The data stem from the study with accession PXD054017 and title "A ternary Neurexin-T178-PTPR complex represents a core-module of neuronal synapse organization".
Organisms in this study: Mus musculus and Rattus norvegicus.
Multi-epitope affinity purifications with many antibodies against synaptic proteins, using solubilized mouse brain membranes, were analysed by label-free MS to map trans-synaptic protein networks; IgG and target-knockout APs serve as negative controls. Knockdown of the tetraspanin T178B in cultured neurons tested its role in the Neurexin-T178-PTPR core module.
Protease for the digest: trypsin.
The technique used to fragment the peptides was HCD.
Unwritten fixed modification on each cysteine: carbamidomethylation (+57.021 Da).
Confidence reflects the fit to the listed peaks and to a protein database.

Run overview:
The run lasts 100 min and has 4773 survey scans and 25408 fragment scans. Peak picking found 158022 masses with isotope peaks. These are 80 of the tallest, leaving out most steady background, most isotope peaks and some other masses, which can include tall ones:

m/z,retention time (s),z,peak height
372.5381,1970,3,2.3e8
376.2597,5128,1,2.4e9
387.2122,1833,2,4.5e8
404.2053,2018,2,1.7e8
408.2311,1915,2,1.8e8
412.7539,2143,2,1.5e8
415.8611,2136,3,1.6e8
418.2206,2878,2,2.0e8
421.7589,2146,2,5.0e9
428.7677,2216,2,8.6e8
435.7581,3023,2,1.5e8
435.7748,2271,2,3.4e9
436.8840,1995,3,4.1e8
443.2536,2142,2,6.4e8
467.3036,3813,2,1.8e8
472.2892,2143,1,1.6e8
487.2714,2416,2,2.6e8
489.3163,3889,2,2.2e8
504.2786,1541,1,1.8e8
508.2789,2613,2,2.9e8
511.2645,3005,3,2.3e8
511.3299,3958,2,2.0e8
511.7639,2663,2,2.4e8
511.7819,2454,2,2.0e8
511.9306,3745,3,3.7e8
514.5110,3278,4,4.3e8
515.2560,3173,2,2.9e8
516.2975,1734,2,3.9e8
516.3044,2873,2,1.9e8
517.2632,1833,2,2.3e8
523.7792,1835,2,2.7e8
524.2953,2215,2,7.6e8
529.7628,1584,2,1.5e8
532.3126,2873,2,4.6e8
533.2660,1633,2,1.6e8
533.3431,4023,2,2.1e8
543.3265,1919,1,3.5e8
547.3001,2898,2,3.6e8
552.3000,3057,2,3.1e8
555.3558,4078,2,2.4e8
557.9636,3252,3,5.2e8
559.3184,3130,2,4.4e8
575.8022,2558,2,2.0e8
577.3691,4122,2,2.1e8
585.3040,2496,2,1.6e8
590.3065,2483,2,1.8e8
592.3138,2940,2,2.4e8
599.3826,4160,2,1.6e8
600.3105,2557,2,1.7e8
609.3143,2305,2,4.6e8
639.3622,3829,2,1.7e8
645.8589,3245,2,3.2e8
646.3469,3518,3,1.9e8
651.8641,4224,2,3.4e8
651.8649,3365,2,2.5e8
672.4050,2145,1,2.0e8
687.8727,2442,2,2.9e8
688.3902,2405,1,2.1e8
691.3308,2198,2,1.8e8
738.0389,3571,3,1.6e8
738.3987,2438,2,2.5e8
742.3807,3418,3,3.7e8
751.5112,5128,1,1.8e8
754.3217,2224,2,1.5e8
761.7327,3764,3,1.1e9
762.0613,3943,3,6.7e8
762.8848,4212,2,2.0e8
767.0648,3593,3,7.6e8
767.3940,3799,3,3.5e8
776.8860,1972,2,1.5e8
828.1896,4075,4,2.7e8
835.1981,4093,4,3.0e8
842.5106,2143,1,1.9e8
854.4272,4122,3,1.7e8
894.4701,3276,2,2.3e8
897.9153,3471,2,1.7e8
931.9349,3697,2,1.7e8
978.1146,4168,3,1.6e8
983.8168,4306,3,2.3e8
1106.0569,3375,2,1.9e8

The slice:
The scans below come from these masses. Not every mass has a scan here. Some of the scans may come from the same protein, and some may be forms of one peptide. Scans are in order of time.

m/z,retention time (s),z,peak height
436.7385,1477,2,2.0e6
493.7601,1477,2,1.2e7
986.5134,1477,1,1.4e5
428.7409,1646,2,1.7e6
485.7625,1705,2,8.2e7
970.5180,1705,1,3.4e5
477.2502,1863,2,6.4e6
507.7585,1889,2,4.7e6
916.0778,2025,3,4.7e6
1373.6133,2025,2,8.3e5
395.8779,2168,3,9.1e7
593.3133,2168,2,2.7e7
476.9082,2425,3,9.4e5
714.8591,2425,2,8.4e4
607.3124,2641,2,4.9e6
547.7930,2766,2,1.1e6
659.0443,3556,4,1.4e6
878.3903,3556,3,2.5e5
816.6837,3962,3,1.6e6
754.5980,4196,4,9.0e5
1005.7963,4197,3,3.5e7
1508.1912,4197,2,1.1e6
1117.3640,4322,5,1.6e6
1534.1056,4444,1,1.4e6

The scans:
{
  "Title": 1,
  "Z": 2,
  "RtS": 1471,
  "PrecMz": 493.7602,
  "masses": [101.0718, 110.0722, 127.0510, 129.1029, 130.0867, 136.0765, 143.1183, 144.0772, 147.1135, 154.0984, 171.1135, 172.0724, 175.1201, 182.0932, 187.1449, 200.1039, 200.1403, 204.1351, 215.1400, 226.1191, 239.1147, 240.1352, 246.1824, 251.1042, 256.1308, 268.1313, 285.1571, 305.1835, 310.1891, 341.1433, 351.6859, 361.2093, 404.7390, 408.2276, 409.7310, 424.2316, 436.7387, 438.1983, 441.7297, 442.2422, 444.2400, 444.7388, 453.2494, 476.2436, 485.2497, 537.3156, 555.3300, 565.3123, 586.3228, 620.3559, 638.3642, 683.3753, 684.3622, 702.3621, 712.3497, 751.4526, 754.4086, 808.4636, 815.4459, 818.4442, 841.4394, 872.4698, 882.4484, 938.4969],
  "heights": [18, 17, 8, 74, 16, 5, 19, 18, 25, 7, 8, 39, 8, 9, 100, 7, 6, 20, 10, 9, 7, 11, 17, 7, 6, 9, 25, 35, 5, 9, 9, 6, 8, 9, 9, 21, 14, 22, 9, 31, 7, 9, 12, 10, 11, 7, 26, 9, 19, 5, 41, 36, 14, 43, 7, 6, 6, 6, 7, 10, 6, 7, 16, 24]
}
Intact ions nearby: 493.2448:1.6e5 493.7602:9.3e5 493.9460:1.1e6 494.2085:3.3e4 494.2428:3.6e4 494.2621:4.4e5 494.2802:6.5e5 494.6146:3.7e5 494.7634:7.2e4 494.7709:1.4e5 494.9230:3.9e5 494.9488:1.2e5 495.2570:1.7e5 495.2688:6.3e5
Peptide: NGLM[Oxidation]LHTGK (confidence 0.99)
From: Neurexin-1 (Nrxn1, Q63372, Rattus norvegicus) (or a close relative)
Peaks accounted for: 110.0722 (H immonium) | 129.1029 (y(1)-H2O) | 130.0867 (y(1)-NH3) | 144.0772 (a(2)) | 147.1135 (y(1)) | 172.0724 (b(2)) | 204.1351 (y(2)) | 268.1313 (b(3)-NH3) | 285.1571 (b(3)) | 305.1835 (y(3)) | 351.6859 (y(6)^2+) | 404.7390 (y(8)-CH4SO^2+) | 408.2276 (y(7)^2+) | 424.2316 (y(4)-H2O) | 436.7387 (y(8)^2+) | 442.2422 (y(4)) | 485.2497 (parent-NH3^2+) | 537.3156 (y(5)-H2O) | 555.3300 (y(5)) | 638.3642 (y(6)-CH4SO) | 702.3621 (y(6)) | 751.4526 (y(7)-CH4SO) | 815.4459 (y(7)) | 872.4698 (y(8))
Looks chimeric with: TLQAKPSAPPQDVK (3+, m/z 493.95): 215.1400 (b(2)) | 246.1824 (y(2)) | 361.2093 (y(3)) | 586.3228 (y(5)) | 683.3753 (y(6)) | 754.4086 (y(7)) | 841.4394 (y(8)) | 938.4969 (y(9))

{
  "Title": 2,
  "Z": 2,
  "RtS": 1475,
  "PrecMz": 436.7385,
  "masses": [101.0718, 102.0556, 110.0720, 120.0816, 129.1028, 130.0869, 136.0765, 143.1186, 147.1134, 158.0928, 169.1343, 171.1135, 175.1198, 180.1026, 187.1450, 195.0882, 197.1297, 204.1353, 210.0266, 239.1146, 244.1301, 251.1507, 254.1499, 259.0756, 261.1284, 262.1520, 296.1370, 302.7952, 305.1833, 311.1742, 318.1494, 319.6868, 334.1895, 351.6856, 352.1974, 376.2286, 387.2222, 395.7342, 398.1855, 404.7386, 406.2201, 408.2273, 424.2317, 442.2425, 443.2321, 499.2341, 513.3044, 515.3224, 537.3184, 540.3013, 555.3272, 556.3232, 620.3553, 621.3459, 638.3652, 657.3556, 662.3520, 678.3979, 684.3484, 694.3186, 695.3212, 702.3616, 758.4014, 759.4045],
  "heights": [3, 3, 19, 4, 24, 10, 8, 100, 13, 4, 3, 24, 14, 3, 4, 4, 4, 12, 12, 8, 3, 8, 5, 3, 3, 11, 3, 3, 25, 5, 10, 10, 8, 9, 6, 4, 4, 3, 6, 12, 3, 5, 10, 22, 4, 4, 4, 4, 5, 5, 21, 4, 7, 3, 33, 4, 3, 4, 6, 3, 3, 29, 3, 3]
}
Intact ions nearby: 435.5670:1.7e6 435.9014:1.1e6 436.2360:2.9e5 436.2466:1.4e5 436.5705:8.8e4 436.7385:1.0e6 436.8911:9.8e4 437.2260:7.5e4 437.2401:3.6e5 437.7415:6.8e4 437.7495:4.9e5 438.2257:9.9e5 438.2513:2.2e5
Against scan 1, this peptide measures about 114.04 Da lighter. The two peak together, so the shorter may have broken off the longer in the ion source. The peaks in common include scan 1's y(1), y(2), y(3), y(4), y(5), y(6), y(6)^2+ and y(7)^2+. Moved by the same mass: that scan's b(3) to 171.1135 (b(2) here).
Peptide: GLM[Oxidation]LHTGK (confidence 0.99)
From: Neurexin-1 (Nrxn1, Q63372, Rattus norvegicus) (or a close relative)
Peaks accounted for: 110.0720 (H immonium) | 129.1028 (y(1)-H2O) | 130.0869 (y(1)-NH3) | 143.1186 (a(2)) | 147.1134 (y(1)) | 171.1135 (b(2)) | 204.1353 (y(2)) | 239.1146 (int. HT) | 251.1507 (int. LH) | 254.1499 (b(3)-CH4SO) | 261.1284 (int. LM[Oxidation]) | 296.1370 (int. HTG) | 305.1833 (y(3)) | 318.1494 (b(3)) | 319.6868 (y(6)-CH4SO^2+) | 334.1895 (int. LHT-H2O) | 351.6856 (y(6)^2+) | 352.1974 (int. LHT) | 376.2286 (y(7)-CH4SO^2+) | 398.1855 (int. M[Oxidation]LH) | 404.7386 (parent-CH4SO^2+) | 408.2273 (y(7)^2+) | 424.2317 (y(4)-H2O) | 442.2425 (y(4)) | 499.2341 (int. M[Oxidation]LHT) | 537.3184 (y(5)-H2O) | 555.3272 (y(5)) | 638.3652 (y(6)-CH4SO) | 684.3484 (y(6)-H2O) | 702.3616 (y(6))

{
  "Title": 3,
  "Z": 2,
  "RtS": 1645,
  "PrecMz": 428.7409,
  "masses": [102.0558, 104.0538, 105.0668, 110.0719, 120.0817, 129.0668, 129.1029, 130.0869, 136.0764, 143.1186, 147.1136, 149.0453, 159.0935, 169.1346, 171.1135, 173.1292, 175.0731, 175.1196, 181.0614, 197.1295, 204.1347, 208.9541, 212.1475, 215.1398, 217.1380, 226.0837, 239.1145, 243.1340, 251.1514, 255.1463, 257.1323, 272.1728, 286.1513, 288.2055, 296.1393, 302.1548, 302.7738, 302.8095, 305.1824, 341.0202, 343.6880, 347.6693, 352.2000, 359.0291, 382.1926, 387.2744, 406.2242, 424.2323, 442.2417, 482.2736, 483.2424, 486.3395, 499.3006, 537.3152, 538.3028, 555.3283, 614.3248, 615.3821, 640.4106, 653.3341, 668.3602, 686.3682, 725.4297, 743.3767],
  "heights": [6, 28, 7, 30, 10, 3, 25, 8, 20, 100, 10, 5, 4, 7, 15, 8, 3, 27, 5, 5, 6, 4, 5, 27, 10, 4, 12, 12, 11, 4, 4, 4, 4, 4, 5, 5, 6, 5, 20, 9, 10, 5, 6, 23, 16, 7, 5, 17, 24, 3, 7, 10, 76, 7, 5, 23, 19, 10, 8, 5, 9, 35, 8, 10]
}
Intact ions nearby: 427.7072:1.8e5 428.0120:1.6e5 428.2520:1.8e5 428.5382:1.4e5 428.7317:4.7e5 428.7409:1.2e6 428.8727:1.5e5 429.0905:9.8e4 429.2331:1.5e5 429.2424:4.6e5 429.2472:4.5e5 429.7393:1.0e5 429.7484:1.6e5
Relative to scan 2, the neutral mass is about 16.00 Da lighter. Shared peaks include scan 2's b(2), y(1), y(2), y(3), y(4) and y(5). Shifted by that mass, divided by the ion's charge: that scan's b(3) to 302.1548, y(6) to 686.3682, y(6)^2+ to 343.6880.
Peptide: GLMLHTGK (confidence 0.99)
From: Neurexin-1 (Nrxn1, Q63372, Rattus norvegicus) (or a close relative)
Peaks accounted for: 104.0538 (M immonium) | 110.0719 (H immonium) | 129.1029 (y(1)-H2O) | 130.0869 (y(1)-NH3) | 143.1186 (a(2)) | 147.1136 (y(1)) | 171.1135 (b(2)) | 204.1347 (y(2)) | 239.1145 (int. HT) | 251.1514 (int. LH) | 302.1548 (b(3)) | 305.1824 (y(3)) | 343.6880 (y(6)^2+) | 352.2000 (int. LHT) | 382.1926 (int. MLH) | 424.2323 (y(4)-H2O) | 442.2417 (y(4)) | 483.2424 (int. MLHT) | 537.3152 (y(5)-H2O) | 538.3028 (y(5)-NH3) | 555.3283 (y(5)) | 668.3602 (y(6)-H2O) | 686.3682 (y(6))

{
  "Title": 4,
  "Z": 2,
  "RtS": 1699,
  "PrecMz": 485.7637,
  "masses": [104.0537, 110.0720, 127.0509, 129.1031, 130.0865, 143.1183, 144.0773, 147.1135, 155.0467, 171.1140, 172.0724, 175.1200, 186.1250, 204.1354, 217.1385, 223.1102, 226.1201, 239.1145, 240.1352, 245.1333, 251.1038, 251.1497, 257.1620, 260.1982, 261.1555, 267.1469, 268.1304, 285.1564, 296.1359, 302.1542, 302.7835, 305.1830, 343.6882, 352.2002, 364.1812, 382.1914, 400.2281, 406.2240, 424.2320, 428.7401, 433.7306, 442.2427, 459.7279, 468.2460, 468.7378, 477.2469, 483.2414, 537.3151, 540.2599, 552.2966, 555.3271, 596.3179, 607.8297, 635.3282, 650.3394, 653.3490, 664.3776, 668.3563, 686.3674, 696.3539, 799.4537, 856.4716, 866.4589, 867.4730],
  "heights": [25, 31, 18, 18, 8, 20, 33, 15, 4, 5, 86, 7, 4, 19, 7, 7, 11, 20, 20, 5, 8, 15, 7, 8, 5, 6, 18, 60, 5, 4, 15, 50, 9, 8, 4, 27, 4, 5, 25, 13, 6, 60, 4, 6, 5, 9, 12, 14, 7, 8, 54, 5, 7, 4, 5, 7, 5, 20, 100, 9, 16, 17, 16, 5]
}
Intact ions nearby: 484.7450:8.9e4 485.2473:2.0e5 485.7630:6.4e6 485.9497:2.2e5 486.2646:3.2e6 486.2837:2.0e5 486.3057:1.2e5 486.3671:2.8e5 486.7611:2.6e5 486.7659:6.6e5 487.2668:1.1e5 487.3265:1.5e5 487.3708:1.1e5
Against scan 1, the neutral mass is about 15.99 Da lighter. The peaks in common include that scan's b(2), b(3), y(1), y(2), y(3), y(4) and y(5). Moved by the same mass, divided by the ion's charge: that scan's y(6) to 686.3674, y(6)^2+ to 343.6882, y(7) to 799.4537, y(7)^2+ to 400.2281, y(8) to 856.4716.
Peptide: NGLMLHTGK (confidence 0.99)
From: Neurexin-1 (Nrxn1, Q63372, Rattus norvegicus) (or a close relative)
Peaks accounted for: 104.0537 (M immonium) | 110.0720 (H immonium) | 129.1031 (y(1)-H2O) | 130.0865 (y(1)-NH3) | 143.1183 (int. GL-CO) | 144.0773 (a(2)) | 147.1135 (y(1)) | 155.0467 (b(2)-NH3) | 171.1140 (int. GL) | 172.0724 (b(2)) | 186.1250 (y(2)-H2O) | 204.1354 (y(2)) | 217.1385 (int. LM-CO) | 239.1145 (int. HT) | 245.1333 (int. LM) | 251.1497 (int. LH) | 257.1620 (a(3)) | 267.1469 (b(3)-H2O) | 268.1304 (b(3)-NH3) | 285.1564 (b(3)) | 296.1359 (int. HTG) | 302.1542 (int. GLM) | 305.1830 (y(3)) | 343.6882 (y(6)^2+) | 352.2002 (int. LHT) | 382.1914 (int. MLH) | 400.2281 (y(7)^2+) | 424.2320 (y(4)-H2O) | 428.7401 (y(8)^2+) | 442.2427 (y(4)) | 477.2469 (parent-NH3^2+) | 483.2414 (int. MLHT) | 537.3151 (y(5)-H2O) | 555.3271 (y(5)) | 668.3563 (y(6)-H2O) | 686.3674 (y(6)) | 799.4537 (y(7)) | 856.4716 (y(8))

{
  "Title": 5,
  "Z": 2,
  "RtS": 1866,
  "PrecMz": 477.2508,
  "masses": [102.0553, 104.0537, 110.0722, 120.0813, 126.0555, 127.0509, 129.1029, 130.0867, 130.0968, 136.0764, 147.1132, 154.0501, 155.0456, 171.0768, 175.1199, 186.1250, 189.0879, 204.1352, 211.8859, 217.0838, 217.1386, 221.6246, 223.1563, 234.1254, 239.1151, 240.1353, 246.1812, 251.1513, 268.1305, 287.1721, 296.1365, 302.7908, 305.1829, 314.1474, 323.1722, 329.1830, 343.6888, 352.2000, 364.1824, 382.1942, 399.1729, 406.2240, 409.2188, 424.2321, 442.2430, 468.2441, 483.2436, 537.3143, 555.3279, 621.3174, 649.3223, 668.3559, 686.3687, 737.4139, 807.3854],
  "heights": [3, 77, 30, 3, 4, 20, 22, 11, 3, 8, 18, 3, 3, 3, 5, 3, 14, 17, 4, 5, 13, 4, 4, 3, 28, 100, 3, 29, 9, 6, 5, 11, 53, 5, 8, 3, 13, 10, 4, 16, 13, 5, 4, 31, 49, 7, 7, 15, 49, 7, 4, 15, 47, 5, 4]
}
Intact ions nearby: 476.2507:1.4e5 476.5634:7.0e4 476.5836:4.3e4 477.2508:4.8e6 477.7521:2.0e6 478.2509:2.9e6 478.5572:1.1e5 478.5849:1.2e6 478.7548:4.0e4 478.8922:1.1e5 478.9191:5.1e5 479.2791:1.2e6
Compared with scan 4, this peptide measures about 17.03 Da lighter. The peaks in common include that scan's y(1), y(2), y(3), y(4), y(5), y(6) and y(6)^2+. Moved by the same mass: that scan's b(2) to 155.0456, b(3) to 268.1305.
Peptide: N[Ammonia-loss]GLMLHTGK (confidence 0.70)
From: Neurexin-1 (Nrxn1, Q63372, Rattus norvegicus) (or a close relative), if the peptide is right
Peaks accounted for: 104.0537 (M immonium) | 110.0722 (H immonium) | 127.0509 (a(2)) | 129.1029 (y(1)-H2O) | 130.0867 (y(1)-NH3) | 147.1132 (y(1)) | 155.0456 (b(2)) | 186.1250 (y(2)-H2O) | 204.1352 (y(2)) | 221.6246 (y(4)^2+) | 223.1563 (int. LH-CO) | 239.1151 (int. HT) | 240.1353 (a(3)) | 251.1513 (int. LH) | 268.1305 (b(3)) | 287.1721 (y(3)-H2O) | 296.1365 (int. HTG) | 305.1829 (y(3)) | 343.6888 (y(6)^2+) | 352.2000 (int. LHT) | 382.1942 (int. MLH) | 399.1729 (b(4)) | 409.2188 (int. LHTG) | 424.2321 (y(4)-H2O) | 442.2430 (y(4)) | 468.2441 (parent-H2O^2+) | 483.2436 (int. MLHT) | 537.3143 (y(5)-H2O) | 555.3279 (y(5)) | 621.3174 (a(6)) | 649.3223 (b(6)) | 668.3559 (y(6)-H2O) | 686.3687 (y(6)) | 807.3854 (b(8))

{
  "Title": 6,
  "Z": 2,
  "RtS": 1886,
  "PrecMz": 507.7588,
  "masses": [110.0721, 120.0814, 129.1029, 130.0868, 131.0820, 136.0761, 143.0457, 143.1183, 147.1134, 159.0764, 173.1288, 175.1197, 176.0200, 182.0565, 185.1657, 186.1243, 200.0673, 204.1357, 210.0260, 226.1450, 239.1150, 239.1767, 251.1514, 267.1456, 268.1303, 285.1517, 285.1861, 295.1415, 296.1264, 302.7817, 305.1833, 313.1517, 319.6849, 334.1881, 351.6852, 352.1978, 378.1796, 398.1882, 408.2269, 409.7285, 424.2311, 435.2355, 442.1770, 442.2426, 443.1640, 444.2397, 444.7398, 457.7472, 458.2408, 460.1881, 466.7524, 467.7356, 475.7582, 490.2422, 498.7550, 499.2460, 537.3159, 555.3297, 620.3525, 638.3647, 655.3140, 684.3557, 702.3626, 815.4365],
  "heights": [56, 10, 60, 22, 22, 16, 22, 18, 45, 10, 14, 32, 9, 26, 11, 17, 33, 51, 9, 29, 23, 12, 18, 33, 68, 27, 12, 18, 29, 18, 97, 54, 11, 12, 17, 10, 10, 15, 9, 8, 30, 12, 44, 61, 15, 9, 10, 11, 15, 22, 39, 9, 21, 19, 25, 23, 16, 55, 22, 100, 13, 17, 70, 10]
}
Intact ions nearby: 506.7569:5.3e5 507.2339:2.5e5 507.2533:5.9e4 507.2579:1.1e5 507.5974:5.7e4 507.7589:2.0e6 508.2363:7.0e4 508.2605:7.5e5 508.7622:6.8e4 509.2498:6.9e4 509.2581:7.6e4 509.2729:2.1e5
Compared with scan 1, this peptide measures about 28.00 Da heavier. The peaks in common include scan 1's y(1), y(2), y(3), y(4), y(5), y(6), y(6)^2+ and y(7)^2+. Shifted by that mass: that scan's b(2) to 200.0673, b(3) to 313.1517.
Peptide: [Formyl]-NGLM[Oxidation]LHTGK (confidence 0.90)
From: Neurexin-1 (Nrxn1, Q63372, Rattus norvegicus) (or a close relative)
Peaks accounted for: 110.0721 (H immonium) | 129.1029 (y(1)-H2O) | 130.0868 (y(1)-NH3) | 131.0820 (int. TG-CO) | 143.0457 (b(1)) | 147.1134 (y(1)) | 159.0764 (int. TG) | 182.0565 (b(2)-H2O) | 186.1243 (y(2)-H2O) | 200.0673 (b(2)) | 204.1357 (y(2)) | 239.1150 (int. HT) | 251.1514 (int. LH) | 295.1415 (b(3)-H2O) | 296.1264 (b(3)-NH3) | 305.1833 (y(3)) | 313.1517 (b(3)) | 319.6849 (y(6)-CH4SO^2+) | 334.1881 (int. LHT-H2O) | 351.6852 (y(6)^2+) | 352.1978 (int. LHT) | 398.1882 (int. M[Oxidation]LH) | 408.2269 (y(7)^2+) | 424.2311 (y(4)-H2O) | 442.1770 (b(4)-H2O) | 442.2426 (y(4)) | 443.1640 (b(4)-NH3) | 460.1881 (b(4)) | 475.7582 (parent-CH4SO^2+) | 498.7550 (parent-H2O^2+) | 499.2460 (parent-NH3^2+) | 537.3159 (y(5)-H2O) | 555.3297 (y(5)) | 638.3647 (y(6)-CH4SO) | 684.3557 (y(6)-H2O) | 702.3626 (y(6))

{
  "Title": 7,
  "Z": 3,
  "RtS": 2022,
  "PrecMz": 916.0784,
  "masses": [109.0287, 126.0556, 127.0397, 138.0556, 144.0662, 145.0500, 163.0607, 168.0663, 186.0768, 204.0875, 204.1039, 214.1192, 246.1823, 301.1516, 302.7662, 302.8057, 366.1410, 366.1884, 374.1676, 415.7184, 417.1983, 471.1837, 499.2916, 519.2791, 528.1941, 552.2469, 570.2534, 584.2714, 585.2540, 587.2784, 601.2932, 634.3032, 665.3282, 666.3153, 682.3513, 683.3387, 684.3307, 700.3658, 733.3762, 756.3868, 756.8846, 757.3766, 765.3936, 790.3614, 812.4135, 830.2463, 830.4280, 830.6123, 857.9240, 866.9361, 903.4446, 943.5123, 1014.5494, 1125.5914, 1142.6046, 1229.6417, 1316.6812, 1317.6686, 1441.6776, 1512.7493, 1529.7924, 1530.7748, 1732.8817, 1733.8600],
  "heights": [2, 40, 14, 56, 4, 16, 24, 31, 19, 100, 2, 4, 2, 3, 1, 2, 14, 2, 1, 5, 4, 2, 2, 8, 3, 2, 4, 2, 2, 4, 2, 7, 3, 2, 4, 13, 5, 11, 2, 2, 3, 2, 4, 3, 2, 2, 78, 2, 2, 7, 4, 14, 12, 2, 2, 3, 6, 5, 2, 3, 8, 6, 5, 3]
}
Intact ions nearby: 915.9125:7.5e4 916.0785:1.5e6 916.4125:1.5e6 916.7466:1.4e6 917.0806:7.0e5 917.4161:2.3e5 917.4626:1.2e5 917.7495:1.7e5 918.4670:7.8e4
Peptide: VN[Glycan:HexNAc2Hex5]SSQALPVDGSEVK (confidence 0.90)
From: Neurexin-1 (Nrxn1, Q63372, Rattus norvegicus)
Peaks accounted for: 138.0556 (oxonium HexNAc fragment) | 144.0662 (oxonium HexNAc fragment) | 168.0663 (oxonium HexNAc-2H2O) | 186.0768 (oxonium HexNAc-H2O) | 204.0875 (oxonium HexNAc) | 214.1192 (b(2)) | 246.1823 (y(2)) | 301.1516 (b(3)) | 366.1410 (oxonium HexHexNAc) | 374.1676 (int. SSQA) | 415.7184 (y(8)^2+) | 519.2791 (y(5)) | 528.1941 (oxonium Hex2HexNAc) | 570.2534 (b(6)-NH3) | 585.2540 (int. PVDGSE) | 587.2784 (b(6)) | 634.3032 (y(6)) | 682.3513 (b(7)-H2O) | 683.3387 (b(7)-NH3) | 700.3658 (b(7)) | 733.3762 (y(7)) | 765.3936 (Y0^2+) | 812.4135 (y(8)-H2O) | 830.4280 (y(8)) | 866.9361 (Y1^2+) | 943.5123 (y(9)) | 1014.5494 (y(10)) | 1125.5914 (y(11)-NH3) | 1142.6046 (y(11)) | 1229.6417 (y(12)) | 1316.6812 (y(13)) | 1529.7924 (Y0)

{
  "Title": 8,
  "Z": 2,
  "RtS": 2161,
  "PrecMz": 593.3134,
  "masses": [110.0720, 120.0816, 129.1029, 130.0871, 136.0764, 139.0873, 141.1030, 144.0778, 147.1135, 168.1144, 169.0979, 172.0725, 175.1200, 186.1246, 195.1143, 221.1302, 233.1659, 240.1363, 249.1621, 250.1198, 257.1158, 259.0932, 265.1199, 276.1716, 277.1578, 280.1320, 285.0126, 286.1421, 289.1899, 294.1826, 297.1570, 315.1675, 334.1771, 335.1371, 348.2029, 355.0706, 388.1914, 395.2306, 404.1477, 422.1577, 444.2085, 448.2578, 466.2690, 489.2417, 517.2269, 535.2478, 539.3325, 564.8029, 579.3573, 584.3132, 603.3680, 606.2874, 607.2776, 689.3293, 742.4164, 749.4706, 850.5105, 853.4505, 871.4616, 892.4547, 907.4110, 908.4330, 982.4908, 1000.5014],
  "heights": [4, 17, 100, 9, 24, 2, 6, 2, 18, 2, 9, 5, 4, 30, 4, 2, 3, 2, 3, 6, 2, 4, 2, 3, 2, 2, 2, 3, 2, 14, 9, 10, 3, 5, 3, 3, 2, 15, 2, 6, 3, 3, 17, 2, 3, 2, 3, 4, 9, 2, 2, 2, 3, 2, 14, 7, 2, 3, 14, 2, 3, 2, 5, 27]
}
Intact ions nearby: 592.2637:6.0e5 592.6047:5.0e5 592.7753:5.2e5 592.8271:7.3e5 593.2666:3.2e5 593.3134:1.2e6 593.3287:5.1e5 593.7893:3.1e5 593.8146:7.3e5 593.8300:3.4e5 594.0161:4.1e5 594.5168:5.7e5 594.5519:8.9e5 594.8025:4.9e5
Peptide: GKEEYIATFK (confidence 0.99)
From: Neurexin-1 (Nrxn1, Q63372, Rattus norvegicus)
Peaks accounted for: 120.0816 (F immonium) | 129.1029 (y(1)-H2O) | 130.0871 (y(1)-NH3) | 136.0764 (Y immonium) | 147.1135 (y(1)) | 168.1144 (b(2)-H2O) | 169.0979 (b(2)-NH3) | 186.1246 (b(2)) | 259.0932 (int. EE) | 276.1716 (y(2)-H2O) | 277.1578 (y(2)-NH3) | 294.1826 (y(2)) | 297.1570 (b(3)-H2O) | 315.1675 (b(3)) | 395.2306 (y(3)) | 404.1477 (int. EEY-H2O) | 422.1577 (int. EEY) | 444.2085 (b(4)) | 448.2578 (y(4)-H2O) | 466.2690 (y(4)) | 564.8029 (y(9)^2+) | 579.3573 (y(5)) | 584.3132 (parent-H2O^2+) | 607.2776 (b(5)) | 742.4164 (y(6)) | 853.4505 (y(7)-H2O) | 871.4616 (y(7)) | 982.4908 (y(8)-H2O) | 1000.5014 (y(8))

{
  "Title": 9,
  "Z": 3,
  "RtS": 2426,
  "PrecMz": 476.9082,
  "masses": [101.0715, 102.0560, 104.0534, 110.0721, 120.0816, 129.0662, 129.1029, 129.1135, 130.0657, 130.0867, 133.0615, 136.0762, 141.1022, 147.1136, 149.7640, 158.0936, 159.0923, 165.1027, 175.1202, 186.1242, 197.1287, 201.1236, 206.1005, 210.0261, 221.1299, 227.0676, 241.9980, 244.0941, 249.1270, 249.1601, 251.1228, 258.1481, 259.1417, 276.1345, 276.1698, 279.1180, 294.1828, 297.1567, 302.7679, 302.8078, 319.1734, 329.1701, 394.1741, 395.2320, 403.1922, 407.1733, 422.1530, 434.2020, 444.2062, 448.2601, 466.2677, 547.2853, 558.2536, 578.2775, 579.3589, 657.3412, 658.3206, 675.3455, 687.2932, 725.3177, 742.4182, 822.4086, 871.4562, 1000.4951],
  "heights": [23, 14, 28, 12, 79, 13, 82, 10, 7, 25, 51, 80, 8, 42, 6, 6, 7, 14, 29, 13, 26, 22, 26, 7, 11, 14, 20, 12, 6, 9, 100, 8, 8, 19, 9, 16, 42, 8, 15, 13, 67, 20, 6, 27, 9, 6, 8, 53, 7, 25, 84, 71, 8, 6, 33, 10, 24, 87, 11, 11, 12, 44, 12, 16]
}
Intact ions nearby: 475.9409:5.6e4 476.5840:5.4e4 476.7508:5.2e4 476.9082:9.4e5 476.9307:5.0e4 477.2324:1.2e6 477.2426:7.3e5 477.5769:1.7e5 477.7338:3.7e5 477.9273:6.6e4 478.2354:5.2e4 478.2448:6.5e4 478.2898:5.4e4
Compared with scan 8, the neutral mass is about 243.09 Da heavier. The peaks in common include scan 8's y(1), y(2), y(3), y(4), y(5), y(6), y(7) and y(8). Shifted by that mass: that scan's b(3) to 558.2536 (b(5) here), b(4) to 687.2932 (b(6) here).
Peptide: DQGKEEYIATFK (confidence 0.99)
From: Neurexin-1 (Nrxn1, Q63372, Rattus norvegicus)
Peaks accounted for: 101.0715 (Q immonium) | 102.0560 (E immonium) | 120.0816 (F immonium) | 129.1029 (y(1)-H2O) | 130.0867 (y(1)-NH3) | 136.0762 (Y immonium) | 147.1136 (y(1)) | 206.1005 (b(4)-H2O^2+) | 227.0676 (b(2)-NH3) | 244.0941 (b(2)) | 276.1698 (y(2)-H2O) | 294.1828 (y(2)) | 395.2320 (y(3)) | 448.2601 (y(4)-H2O) | 466.2677 (y(4)) | 558.2536 (b(5)) | 579.3589 (y(5)) | 657.3412 (y(11)^2+) | 687.2932 (b(6)) | 742.4182 (y(6)) | 871.4562 (y(7)) | 1000.4951 (y(8))

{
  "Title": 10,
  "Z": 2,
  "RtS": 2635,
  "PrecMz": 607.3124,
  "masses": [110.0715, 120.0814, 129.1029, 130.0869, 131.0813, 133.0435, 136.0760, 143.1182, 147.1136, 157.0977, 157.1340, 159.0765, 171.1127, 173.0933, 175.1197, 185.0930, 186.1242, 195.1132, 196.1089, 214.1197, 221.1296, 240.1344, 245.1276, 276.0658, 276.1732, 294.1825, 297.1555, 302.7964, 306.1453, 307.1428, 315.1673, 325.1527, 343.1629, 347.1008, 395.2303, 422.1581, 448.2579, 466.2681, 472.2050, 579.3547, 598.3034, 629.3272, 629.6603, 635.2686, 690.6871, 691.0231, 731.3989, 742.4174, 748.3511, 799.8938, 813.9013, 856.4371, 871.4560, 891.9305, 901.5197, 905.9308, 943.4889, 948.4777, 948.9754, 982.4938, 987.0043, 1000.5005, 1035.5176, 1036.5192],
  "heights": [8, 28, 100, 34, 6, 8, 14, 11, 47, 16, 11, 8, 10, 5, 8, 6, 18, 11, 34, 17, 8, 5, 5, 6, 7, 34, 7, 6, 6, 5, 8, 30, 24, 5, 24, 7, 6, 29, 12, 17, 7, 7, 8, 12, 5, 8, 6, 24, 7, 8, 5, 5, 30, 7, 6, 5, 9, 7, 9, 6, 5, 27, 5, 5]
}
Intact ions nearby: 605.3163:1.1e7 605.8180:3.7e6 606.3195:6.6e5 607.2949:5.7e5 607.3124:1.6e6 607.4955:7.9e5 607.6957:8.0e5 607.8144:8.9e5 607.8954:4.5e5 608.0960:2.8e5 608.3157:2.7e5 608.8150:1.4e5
Relative to scan 8, this peptide measures about 28.00 Da heavier. The peaks in common include scan 8's y(1), y(2), y(3), y(4), y(5), y(6), y(7) and y(8). Moved by the same mass: scan 8's b(2) to 214.1197, b(3) to 343.1629, b(4) to 472.2050, b(5) to 635.2686.
Peptide: [Formyl]-GKEEYIATFK (confidence 0.90)
From: Neurexin-1 (Nrxn1, Q63372, Rattus norvegicus)
Peaks accounted for: 120.0814 (F immonium) | 129.1029 (y(1)-H2O) | 130.0869 (y(1)-NH3) | 136.0760 (Y immonium) | 147.1136 (y(1)) | 173.0933 (int. AT) | 186.1242 (a(2)) | 196.1089 (b(2)-H2O) | 214.1197 (b(2)) | 276.1732 (y(2)-H2O) | 294.1825 (y(2)) | 315.1673 (a(3)) | 325.1527 (b(3)-H2O) | 343.1629 (b(3)) | 395.2303 (y(3)) | 422.1581 (int. EEY) | 448.2579 (y(4)-H2O) | 466.2681 (y(4)) | 472.2050 (b(4)) | 579.3547 (y(5)) | 598.3034 (parent-H2O^2+) | 635.2686 (b(5)) | 742.4174 (y(6)) | 748.3511 (b(6)) | 871.4560 (y(7)) | 982.4938 (y(8)-H2O) | 1000.5005 (y(8))

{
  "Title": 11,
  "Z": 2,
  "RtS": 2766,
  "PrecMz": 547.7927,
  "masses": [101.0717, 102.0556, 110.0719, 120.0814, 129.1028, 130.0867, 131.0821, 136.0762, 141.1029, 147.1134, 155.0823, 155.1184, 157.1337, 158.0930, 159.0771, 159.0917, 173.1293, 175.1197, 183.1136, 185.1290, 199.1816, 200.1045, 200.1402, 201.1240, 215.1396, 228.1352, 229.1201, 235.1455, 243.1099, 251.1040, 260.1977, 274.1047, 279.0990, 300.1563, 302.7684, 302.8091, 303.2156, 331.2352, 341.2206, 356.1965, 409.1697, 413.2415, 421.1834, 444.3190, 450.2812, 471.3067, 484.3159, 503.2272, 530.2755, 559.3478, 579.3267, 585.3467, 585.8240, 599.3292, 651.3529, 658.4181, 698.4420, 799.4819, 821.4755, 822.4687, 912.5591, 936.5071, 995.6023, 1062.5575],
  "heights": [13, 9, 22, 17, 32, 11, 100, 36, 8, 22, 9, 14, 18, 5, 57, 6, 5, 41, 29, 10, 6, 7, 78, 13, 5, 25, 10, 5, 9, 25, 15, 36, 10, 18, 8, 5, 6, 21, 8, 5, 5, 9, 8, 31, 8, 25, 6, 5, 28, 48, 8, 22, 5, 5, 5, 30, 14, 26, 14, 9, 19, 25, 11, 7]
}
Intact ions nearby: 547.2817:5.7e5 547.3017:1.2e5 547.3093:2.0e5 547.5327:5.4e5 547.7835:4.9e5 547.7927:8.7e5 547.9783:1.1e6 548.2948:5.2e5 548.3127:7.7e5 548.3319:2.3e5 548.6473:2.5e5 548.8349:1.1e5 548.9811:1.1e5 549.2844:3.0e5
Peptide: SADYVN[Deamidated]LALK (confidence 0.99)
From: Neurexin-1 (Nrxn1, Q63372, Rattus norvegicus) (or a close relative)
Peaks accounted for: 129.1028 (y(1)-H2O) | 130.0867 (y(1)-NH3) | 131.0821 (a(2)) | 136.0762 (Y immonium) | 147.1134 (y(1)) | 159.0771 (b(2)) | 260.1977 (y(2)) | 274.1047 (b(3)) | 300.1563 (int. N[Deamidated]LA) | 331.2352 (y(3)) | 413.2415 (int. N[Deamidated]LAL) | 444.3190 (y(4)) | 559.3478 (y(5)) | 658.4181 (y(6)) | 821.4755 (y(7)) | 936.5071 (y(8))

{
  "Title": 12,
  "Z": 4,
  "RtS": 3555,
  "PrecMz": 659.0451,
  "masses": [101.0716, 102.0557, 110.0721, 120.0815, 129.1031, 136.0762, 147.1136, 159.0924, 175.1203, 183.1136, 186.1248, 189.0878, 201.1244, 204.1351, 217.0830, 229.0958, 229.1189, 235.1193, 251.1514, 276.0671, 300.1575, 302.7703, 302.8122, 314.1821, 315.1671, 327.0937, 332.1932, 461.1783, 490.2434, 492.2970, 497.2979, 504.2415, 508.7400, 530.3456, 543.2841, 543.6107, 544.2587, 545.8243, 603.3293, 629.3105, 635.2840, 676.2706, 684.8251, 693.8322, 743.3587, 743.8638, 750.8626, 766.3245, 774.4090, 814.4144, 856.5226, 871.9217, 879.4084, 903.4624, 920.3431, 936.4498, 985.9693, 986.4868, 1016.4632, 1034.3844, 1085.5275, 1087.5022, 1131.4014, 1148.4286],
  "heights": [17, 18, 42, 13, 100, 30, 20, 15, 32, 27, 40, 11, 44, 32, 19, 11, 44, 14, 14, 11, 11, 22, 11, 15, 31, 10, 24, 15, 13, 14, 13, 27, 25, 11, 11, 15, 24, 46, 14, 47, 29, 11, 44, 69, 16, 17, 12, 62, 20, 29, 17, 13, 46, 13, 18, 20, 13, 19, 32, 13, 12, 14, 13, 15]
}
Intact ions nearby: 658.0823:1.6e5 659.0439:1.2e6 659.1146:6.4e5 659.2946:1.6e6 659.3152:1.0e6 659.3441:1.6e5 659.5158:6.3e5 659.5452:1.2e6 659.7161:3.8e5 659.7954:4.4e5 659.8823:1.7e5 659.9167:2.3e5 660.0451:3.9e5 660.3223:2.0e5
Peptide: GKDCSQEDNNVEGLAHLMMGDQGK (confidence 0.99)
From: Neurexin-1 (Nrxn1, Q63372, Rattus norvegicus)
Peaks accounted for: 101.0716 (Q immonium) | 102.0557 (E immonium) | 110.0721 (H immonium) | 129.1031 (y(1)-H2O) | 147.1136 (y(1)) | 186.1248 (b(2)) | 201.1244 (int. VE-CO) | 204.1351 (y(2)) | 229.0958 (int. NN) | 229.1189 (int. VE) | 251.1514 (int. HL) | 276.0671 (int. DC) | 300.1575 (int. EGL) | 314.1821 (y(3)-H2O) | 315.1671 (y(3)-NH3) | 332.1932 (y(3)) | 461.1783 (b(4)) | 504.2415 (y(5)) | 508.7400 (y(9)^2+) | 544.2587 (y(10)^2+) | 629.3105 (y(12)^2+) | 635.2840 (y(6)) | 676.2706 (b(6)) | 684.8251 (y(13)-H2O^2+) | 693.8322 (y(13)^2+) | 743.3587 (y(14)^2+) | 743.8638 (y(14)^2+ iso1) | 766.3245 (y(7)) | 879.4084 (y(8)) | 920.3431 (b(8)) | 1016.4632 (y(9)) | 1034.3844 (b(9)) | 1087.5022 (y(10)) | 1131.4014 (b(10)-NH3) | 1148.4286 (b(10))

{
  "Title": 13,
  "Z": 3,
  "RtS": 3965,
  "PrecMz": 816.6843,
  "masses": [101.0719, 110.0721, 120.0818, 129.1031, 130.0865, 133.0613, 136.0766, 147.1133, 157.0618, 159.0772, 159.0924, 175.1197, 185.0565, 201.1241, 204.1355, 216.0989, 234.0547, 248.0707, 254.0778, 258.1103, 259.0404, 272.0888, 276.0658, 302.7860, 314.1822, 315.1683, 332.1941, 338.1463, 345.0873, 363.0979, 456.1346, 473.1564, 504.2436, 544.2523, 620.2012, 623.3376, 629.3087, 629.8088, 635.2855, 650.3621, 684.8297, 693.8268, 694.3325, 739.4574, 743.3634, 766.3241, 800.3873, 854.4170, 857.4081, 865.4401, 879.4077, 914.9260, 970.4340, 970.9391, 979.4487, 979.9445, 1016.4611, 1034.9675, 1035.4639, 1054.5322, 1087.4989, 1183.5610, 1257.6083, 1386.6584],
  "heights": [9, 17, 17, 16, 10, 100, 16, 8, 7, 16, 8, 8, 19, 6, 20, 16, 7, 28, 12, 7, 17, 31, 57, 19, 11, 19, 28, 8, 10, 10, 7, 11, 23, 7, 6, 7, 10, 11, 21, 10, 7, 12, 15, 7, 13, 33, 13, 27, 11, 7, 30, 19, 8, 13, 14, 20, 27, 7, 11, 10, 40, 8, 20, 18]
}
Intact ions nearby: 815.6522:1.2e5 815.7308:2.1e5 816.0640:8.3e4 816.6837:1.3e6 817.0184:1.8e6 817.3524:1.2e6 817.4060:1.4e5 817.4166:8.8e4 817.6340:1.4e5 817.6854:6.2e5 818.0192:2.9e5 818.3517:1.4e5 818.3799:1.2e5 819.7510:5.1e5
Relative to scan 12, the neutral mass is about 185.12 Da lighter. Shared peaks include scan 12's y(7), y(8), y(9), y(10), y(10)^2+, y(12)^2+, y(13)^2+ and y(14)^2+. Moved by the same mass: that scan's b(4) to 276.0658 (b(2) here).
Peptide: DCSQEDNNVEGLAHLMMGDQGK (confidence 0.99)
From: Neurexin-1 (Nrxn1, Q63372, Rattus norvegicus)
Peaks accounted for: 101.0719 (Q immonium) | 110.0721 (H immonium) | 129.1031 (y(1)-H2O) | 130.0865 (y(1)-NH3) | 147.1133 (y(1)) | 204.1355 (y(2)) | 216.0989 (int. SQ) | 248.0707 (a(2)) | 258.1103 (int. QE) | 276.0658 (b(2)) | 314.1822 (y(3)-H2O) | 315.1683 (y(3)-NH3) | 332.1941 (y(3)) | 345.0873 (b(3)-H2O) | 363.0979 (b(3)) | 504.2436 (y(5)) | 544.2523 (y(10)^2+) | 620.2012 (b(5)) | 629.3087 (y(12)^2+) | 629.8088 (y(12)^2+ iso1) | 635.2855 (y(6)) | 684.8297 (y(13)-H2O^2+) | 693.8268 (y(13)^2+) | 694.3325 (y(13)^2+ iso1) | 743.3634 (y(14)^2+) | 766.3241 (y(7)) | 800.3873 (y(15)^2+) | 857.4081 (y(16)^2+) | 879.4077 (y(8)) | 914.9260 (y(17)^2+) | 970.4340 (y(18)-H2O^2+) | 970.9391 (y(18)-NH3^2+) | 979.4487 (y(18)^2+) | 979.9445 (y(18)^2+ iso1) | 1016.4611 (y(9)) | 1034.9675 (y(19)-NH3^2+) | 1035.4639 (y(19)-NH3^2+ iso1) | 1087.4989 (y(10)) | 1183.5610 (y(11)-NH3) | 1257.6083 (y(12)) | 1386.6584 (y(13))

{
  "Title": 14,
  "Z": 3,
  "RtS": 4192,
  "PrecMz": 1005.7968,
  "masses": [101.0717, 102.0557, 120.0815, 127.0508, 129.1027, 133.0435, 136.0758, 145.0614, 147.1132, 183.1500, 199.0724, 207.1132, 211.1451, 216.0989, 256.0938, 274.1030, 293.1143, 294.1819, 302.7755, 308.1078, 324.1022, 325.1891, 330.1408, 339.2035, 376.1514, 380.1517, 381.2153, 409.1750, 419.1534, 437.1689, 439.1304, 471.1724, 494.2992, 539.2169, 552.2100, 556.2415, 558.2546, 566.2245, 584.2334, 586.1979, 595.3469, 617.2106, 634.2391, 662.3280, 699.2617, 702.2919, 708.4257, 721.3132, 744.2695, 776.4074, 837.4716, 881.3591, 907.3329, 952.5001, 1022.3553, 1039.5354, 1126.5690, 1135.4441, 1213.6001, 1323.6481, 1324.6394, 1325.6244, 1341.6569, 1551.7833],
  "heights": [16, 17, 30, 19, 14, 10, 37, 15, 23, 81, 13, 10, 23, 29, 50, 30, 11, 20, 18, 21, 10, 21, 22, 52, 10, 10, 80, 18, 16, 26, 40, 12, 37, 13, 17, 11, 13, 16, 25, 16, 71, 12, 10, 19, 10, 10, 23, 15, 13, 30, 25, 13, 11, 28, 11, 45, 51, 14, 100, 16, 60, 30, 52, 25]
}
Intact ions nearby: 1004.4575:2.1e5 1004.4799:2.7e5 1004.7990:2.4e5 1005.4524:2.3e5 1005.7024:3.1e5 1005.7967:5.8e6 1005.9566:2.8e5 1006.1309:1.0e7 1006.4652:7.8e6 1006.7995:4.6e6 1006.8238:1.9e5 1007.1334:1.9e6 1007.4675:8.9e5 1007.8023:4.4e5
Peptide: GSEYFCYDLSQNPIQSSSDEITLSFK (confidence 0.99)
From: Neurexin-1 (Nrxn1, Q63372, Rattus norvegicus)
Peaks accounted for: 101.0717 (Q immonium) | 102.0557 (E immonium) | 120.0815 (F immonium) | 127.0508 (b(2)-H2O) | 129.1027 (y(1)-H2O) | 133.0435 (C(cam) immonium) | 136.0758 (Y immonium) | 145.0614 (b(2)) | 147.1132 (y(1)) | 183.1500 (int. PI-CO) | 211.1451 (int. PI) | 216.0989 (int. SQ) | 256.0938 (b(3)-H2O) | 274.1030 (b(3)) | 293.1143 (int. EY) | 294.1819 (y(2)) | 308.1078 (int. FC) | 324.1022 (int. CY) | 325.1891 (int. NPI) | 330.1408 (int. SQN) | 339.2035 (int. PIQ) | 381.2153 (y(3)) | 409.1750 (a(4)) | 419.1534 (b(4)-H2O) | 437.1689 (b(4)) | 439.1304 (int. CYD) | 471.1724 (int. YFC) | 494.2992 (y(4)) | 552.2100 (int. CYDL) | 556.2415 (a(5)) | 566.2245 (b(5)-H2O) | 584.2334 (b(5)) | 586.1979 (int. FCYD) | 595.3469 (y(5)) | 634.2391 (int. YFCY) | 662.3280 (y(12)-H2O^2+) | 708.4257 (y(6)) | 744.2695 (b(6)) | 776.4074 (y(14)^2+) | 837.4716 (y(7)) | 907.3329 (b(7)) | 952.5001 (y(8)) | 1022.3553 (b(8)) | 1039.5354 (y(9)) | 1126.5690 (y(10)) | 1135.4441 (b(9)) | 1213.6001 (y(11)) | 1323.6481 (y(12)-H2O) | 1324.6394 (y(12)-NH3) | 1341.6569 (y(12)) | 1551.7833 (y(14))

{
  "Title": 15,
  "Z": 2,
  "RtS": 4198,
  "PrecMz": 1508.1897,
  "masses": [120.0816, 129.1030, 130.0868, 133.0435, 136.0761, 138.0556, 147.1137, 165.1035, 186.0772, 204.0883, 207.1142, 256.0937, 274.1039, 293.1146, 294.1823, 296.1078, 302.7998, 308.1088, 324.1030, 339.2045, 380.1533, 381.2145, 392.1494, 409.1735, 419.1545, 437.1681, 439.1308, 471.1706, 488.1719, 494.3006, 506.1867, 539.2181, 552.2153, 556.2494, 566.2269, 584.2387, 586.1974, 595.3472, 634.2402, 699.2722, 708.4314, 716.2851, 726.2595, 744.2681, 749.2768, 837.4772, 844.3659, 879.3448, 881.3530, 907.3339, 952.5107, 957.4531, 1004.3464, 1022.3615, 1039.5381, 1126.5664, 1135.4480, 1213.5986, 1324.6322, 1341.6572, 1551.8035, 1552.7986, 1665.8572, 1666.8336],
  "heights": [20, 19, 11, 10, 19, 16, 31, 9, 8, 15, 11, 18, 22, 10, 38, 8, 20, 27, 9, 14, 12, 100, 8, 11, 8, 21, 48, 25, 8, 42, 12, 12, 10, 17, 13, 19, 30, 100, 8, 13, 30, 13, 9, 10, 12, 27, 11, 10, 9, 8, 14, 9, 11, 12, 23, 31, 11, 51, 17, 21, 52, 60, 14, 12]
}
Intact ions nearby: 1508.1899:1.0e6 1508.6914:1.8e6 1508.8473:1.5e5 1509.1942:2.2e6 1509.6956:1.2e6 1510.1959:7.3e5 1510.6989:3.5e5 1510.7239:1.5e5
The same neutral mass as scan 14, at another charge and at about the same time. Recurring here: scan 14's y(6), y(7), y(8), y(9), y(10), y(11), y(12) and y(14).
Peptide: GSEYFCYDLSQNPIQSSSDEITLSFK (confidence 0.99)
From: Neurexin-1 (Nrxn1, Q63372, Rattus norvegicus)
Peaks accounted for: 120.0816 (F immonium) | 129.1030 (y(1)-H2O) | 130.0868 (y(1)-NH3) | 133.0435 (C(cam) immonium) | 136.0761 (Y immonium) | 147.1137 (y(1)) | 256.0937 (b(3)-H2O) | 274.1039 (b(3)) | 293.1146 (int. EY) | 294.1823 (y(2)) | 296.1078 (int. CY-CO) | 308.1088 (int. FC) | 324.1030 (int. CY) | 339.2045 (int. PIQ) | 381.2145 (y(3)) | 409.1735 (a(4)) | 419.1545 (b(4)-H2O) | 437.1681 (b(4)) | 439.1308 (int. CYD) | 471.1706 (int. YFC) | 494.3006 (y(4)) | 552.2153 (int. CYDL) | 566.2269 (b(5)-H2O) | 584.2387 (b(5)) | 586.1974 (int. FCYD) | 595.3472 (y(5)) | 634.2402 (int. YFCY) | 708.4314 (y(6)) | 726.2595 (b(6)-H2O) | 744.2681 (b(6)) | 837.4772 (y(7)) | 879.3448 (a(7)) | 907.3339 (b(7)) | 952.5107 (y(8)) | 1004.3464 (b(8)-H2O) | 1022.3615 (b(8)) | 1039.5381 (y(9)) | 1126.5664 (y(10)) | 1135.4480 (b(9)) | 1213.5986 (y(11)) | 1324.6322 (y(12)-NH3) | 1341.6572 (y(12)) | 1551.8035 (y(14)) | 1552.7986 (y(14) iso1) | 1665.8572 (y(15))

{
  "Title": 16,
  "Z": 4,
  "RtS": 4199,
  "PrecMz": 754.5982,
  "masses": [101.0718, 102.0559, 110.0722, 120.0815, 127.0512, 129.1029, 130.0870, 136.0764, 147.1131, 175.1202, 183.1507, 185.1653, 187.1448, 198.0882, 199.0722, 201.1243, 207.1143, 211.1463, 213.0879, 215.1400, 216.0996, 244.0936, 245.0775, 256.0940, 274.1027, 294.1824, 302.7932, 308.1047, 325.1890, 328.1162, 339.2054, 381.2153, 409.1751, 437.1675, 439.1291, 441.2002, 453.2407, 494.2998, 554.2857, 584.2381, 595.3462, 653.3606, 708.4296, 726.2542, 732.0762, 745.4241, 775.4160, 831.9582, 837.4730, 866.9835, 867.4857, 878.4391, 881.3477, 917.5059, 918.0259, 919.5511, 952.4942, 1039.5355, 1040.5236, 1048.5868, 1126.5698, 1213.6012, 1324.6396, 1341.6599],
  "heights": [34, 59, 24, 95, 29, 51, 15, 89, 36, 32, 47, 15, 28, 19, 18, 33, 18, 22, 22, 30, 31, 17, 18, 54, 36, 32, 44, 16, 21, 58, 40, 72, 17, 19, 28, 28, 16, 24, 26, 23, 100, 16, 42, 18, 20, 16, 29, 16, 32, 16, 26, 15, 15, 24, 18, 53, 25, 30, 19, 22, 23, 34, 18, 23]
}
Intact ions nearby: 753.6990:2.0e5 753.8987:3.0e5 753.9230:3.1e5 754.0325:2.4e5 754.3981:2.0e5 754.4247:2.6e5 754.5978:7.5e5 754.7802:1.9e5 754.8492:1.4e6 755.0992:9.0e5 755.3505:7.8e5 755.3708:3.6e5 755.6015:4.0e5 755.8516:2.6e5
Same neutral mass as scan 15, in a different charge state and at about the same time. Recurring here: that scan's y(5), y(6), y(7), y(8), y(9), y(10), y(11) and y(12).
Peptide: GSEYFCYDLSQNPIQSSSDEITLSFK (confidence 0.99)
From: Neurexin-1 (Nrxn1, Q63372, Rattus norvegicus)
Peaks accounted for: 101.0718 (Q immonium) | 102.0559 (E immonium) | 120.0815 (F immonium) | 127.0512 (b(2)-H2O) | 129.1029 (y(1)-H2O) | 130.0870 (y(1)-NH3) | 136.0764 (Y immonium) | 147.1131 (y(1)) | 183.1507 (int. PI-CO) | 187.1448 (int. IT-CO) | 198.0882 (int. SQ-H2O) | 201.1243 (int. LS) | 211.1463 (int. PI) | 215.1400 (int. IT) | 216.0996 (int. SQ) | 245.0775 (int. DE) | 256.0940 (b(3)-H2O) | 274.1027 (b(3)) | 294.1824 (y(2)) | 325.1890 (int. NPI) | 339.2054 (int. PIQ) | 381.2153 (y(3)) | 409.1751 (a(4)) | 437.1675 (b(4)) | 439.1291 (int. CYD) | 494.2998 (y(4)) | 584.2381 (b(5)) | 595.3462 (y(5)) | 708.4296 (y(6)) | 726.2542 (b(6)-H2O) | 837.4730 (y(7)) | 952.4942 (y(8)) | 1039.5355 (y(9)) | 1126.5698 (y(10)) | 1213.6012 (y(11)) | 1324.6396 (y(12)-NH3) | 1341.6599 (y(12))

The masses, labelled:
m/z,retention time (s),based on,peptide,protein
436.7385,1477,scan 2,GLM[Oxidation]LHTGK,Nrxn1 (or a close relative)
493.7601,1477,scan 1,NGLM[Oxidation]LHTGK,Nrxn1 (or a close relative)
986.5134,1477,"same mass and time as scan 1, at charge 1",NGLM[Oxidation]LHTGK,Nrxn1 (or a close relative)
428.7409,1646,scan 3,GLMLHTGK,Nrxn1 (or a close relative)
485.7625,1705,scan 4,NGLMLHTGK,Nrxn1 (or a close relative)
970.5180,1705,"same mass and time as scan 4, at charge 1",NGLMLHTGK,Nrxn1 (or a close relative)
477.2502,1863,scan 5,N[Ammonia-loss]GLMLHTGK (uncertain),"Nrxn1 (or a close relative), if the peptide is right"
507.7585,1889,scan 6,[Formyl]-NGLM[Oxidation]LHTGK,Nrxn1 (or a close relative)
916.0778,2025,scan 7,VN[Glycan:HexNAc2Hex5]SSQALPVDGSEVK,Nrxn1
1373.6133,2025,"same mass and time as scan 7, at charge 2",VN[Glycan:HexNAc2Hex5]SSQALPVDGSEVK,Nrxn1
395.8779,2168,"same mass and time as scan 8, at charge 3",GKEEYIATFK,Nrxn1
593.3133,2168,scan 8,GKEEYIATFK,Nrxn1
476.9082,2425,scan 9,DQGKEEYIATFK,Nrxn1
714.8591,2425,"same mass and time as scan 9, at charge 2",DQGKEEYIATFK,Nrxn1
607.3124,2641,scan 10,[Formyl]-GKEEYIATFK,Nrxn1
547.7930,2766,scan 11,SADYVN[Deamidated]LALK,Nrxn1 (or a close relative)
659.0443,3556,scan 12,GKDCSQEDNNVEGLAHLMMGDQGK,Nrxn1
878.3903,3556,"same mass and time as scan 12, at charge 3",GKDCSQEDNNVEGLAHLMMGDQGK,Nrxn1
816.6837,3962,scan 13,DCSQEDNNVEGLAHLMMGDQGK,Nrxn1
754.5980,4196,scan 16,GSEYFCYDLSQNPIQSSSDEITLSFK,Nrxn1
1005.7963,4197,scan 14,GSEYFCYDLSQNPIQSSSDEITLSFK,Nrxn1
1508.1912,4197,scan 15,GSEYFCYDLSQNPIQSSSDEITLSFK,Nrxn1
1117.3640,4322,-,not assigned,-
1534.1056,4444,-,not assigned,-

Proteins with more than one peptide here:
- Scans 1, 2, 3, 4, 6, 7, 8, 9, 10, 11, 12, 13, 14, 15 and 16: 9 peptides of Neurexin-1 (Nrxn1, Q63372, Rattus norvegicus). These scans cover residues 189-203, 252-275, 292-329 and 334-352 of its 1530 residues. 3 of the peptides could also come from a close relative. Scan 5 may belong here too.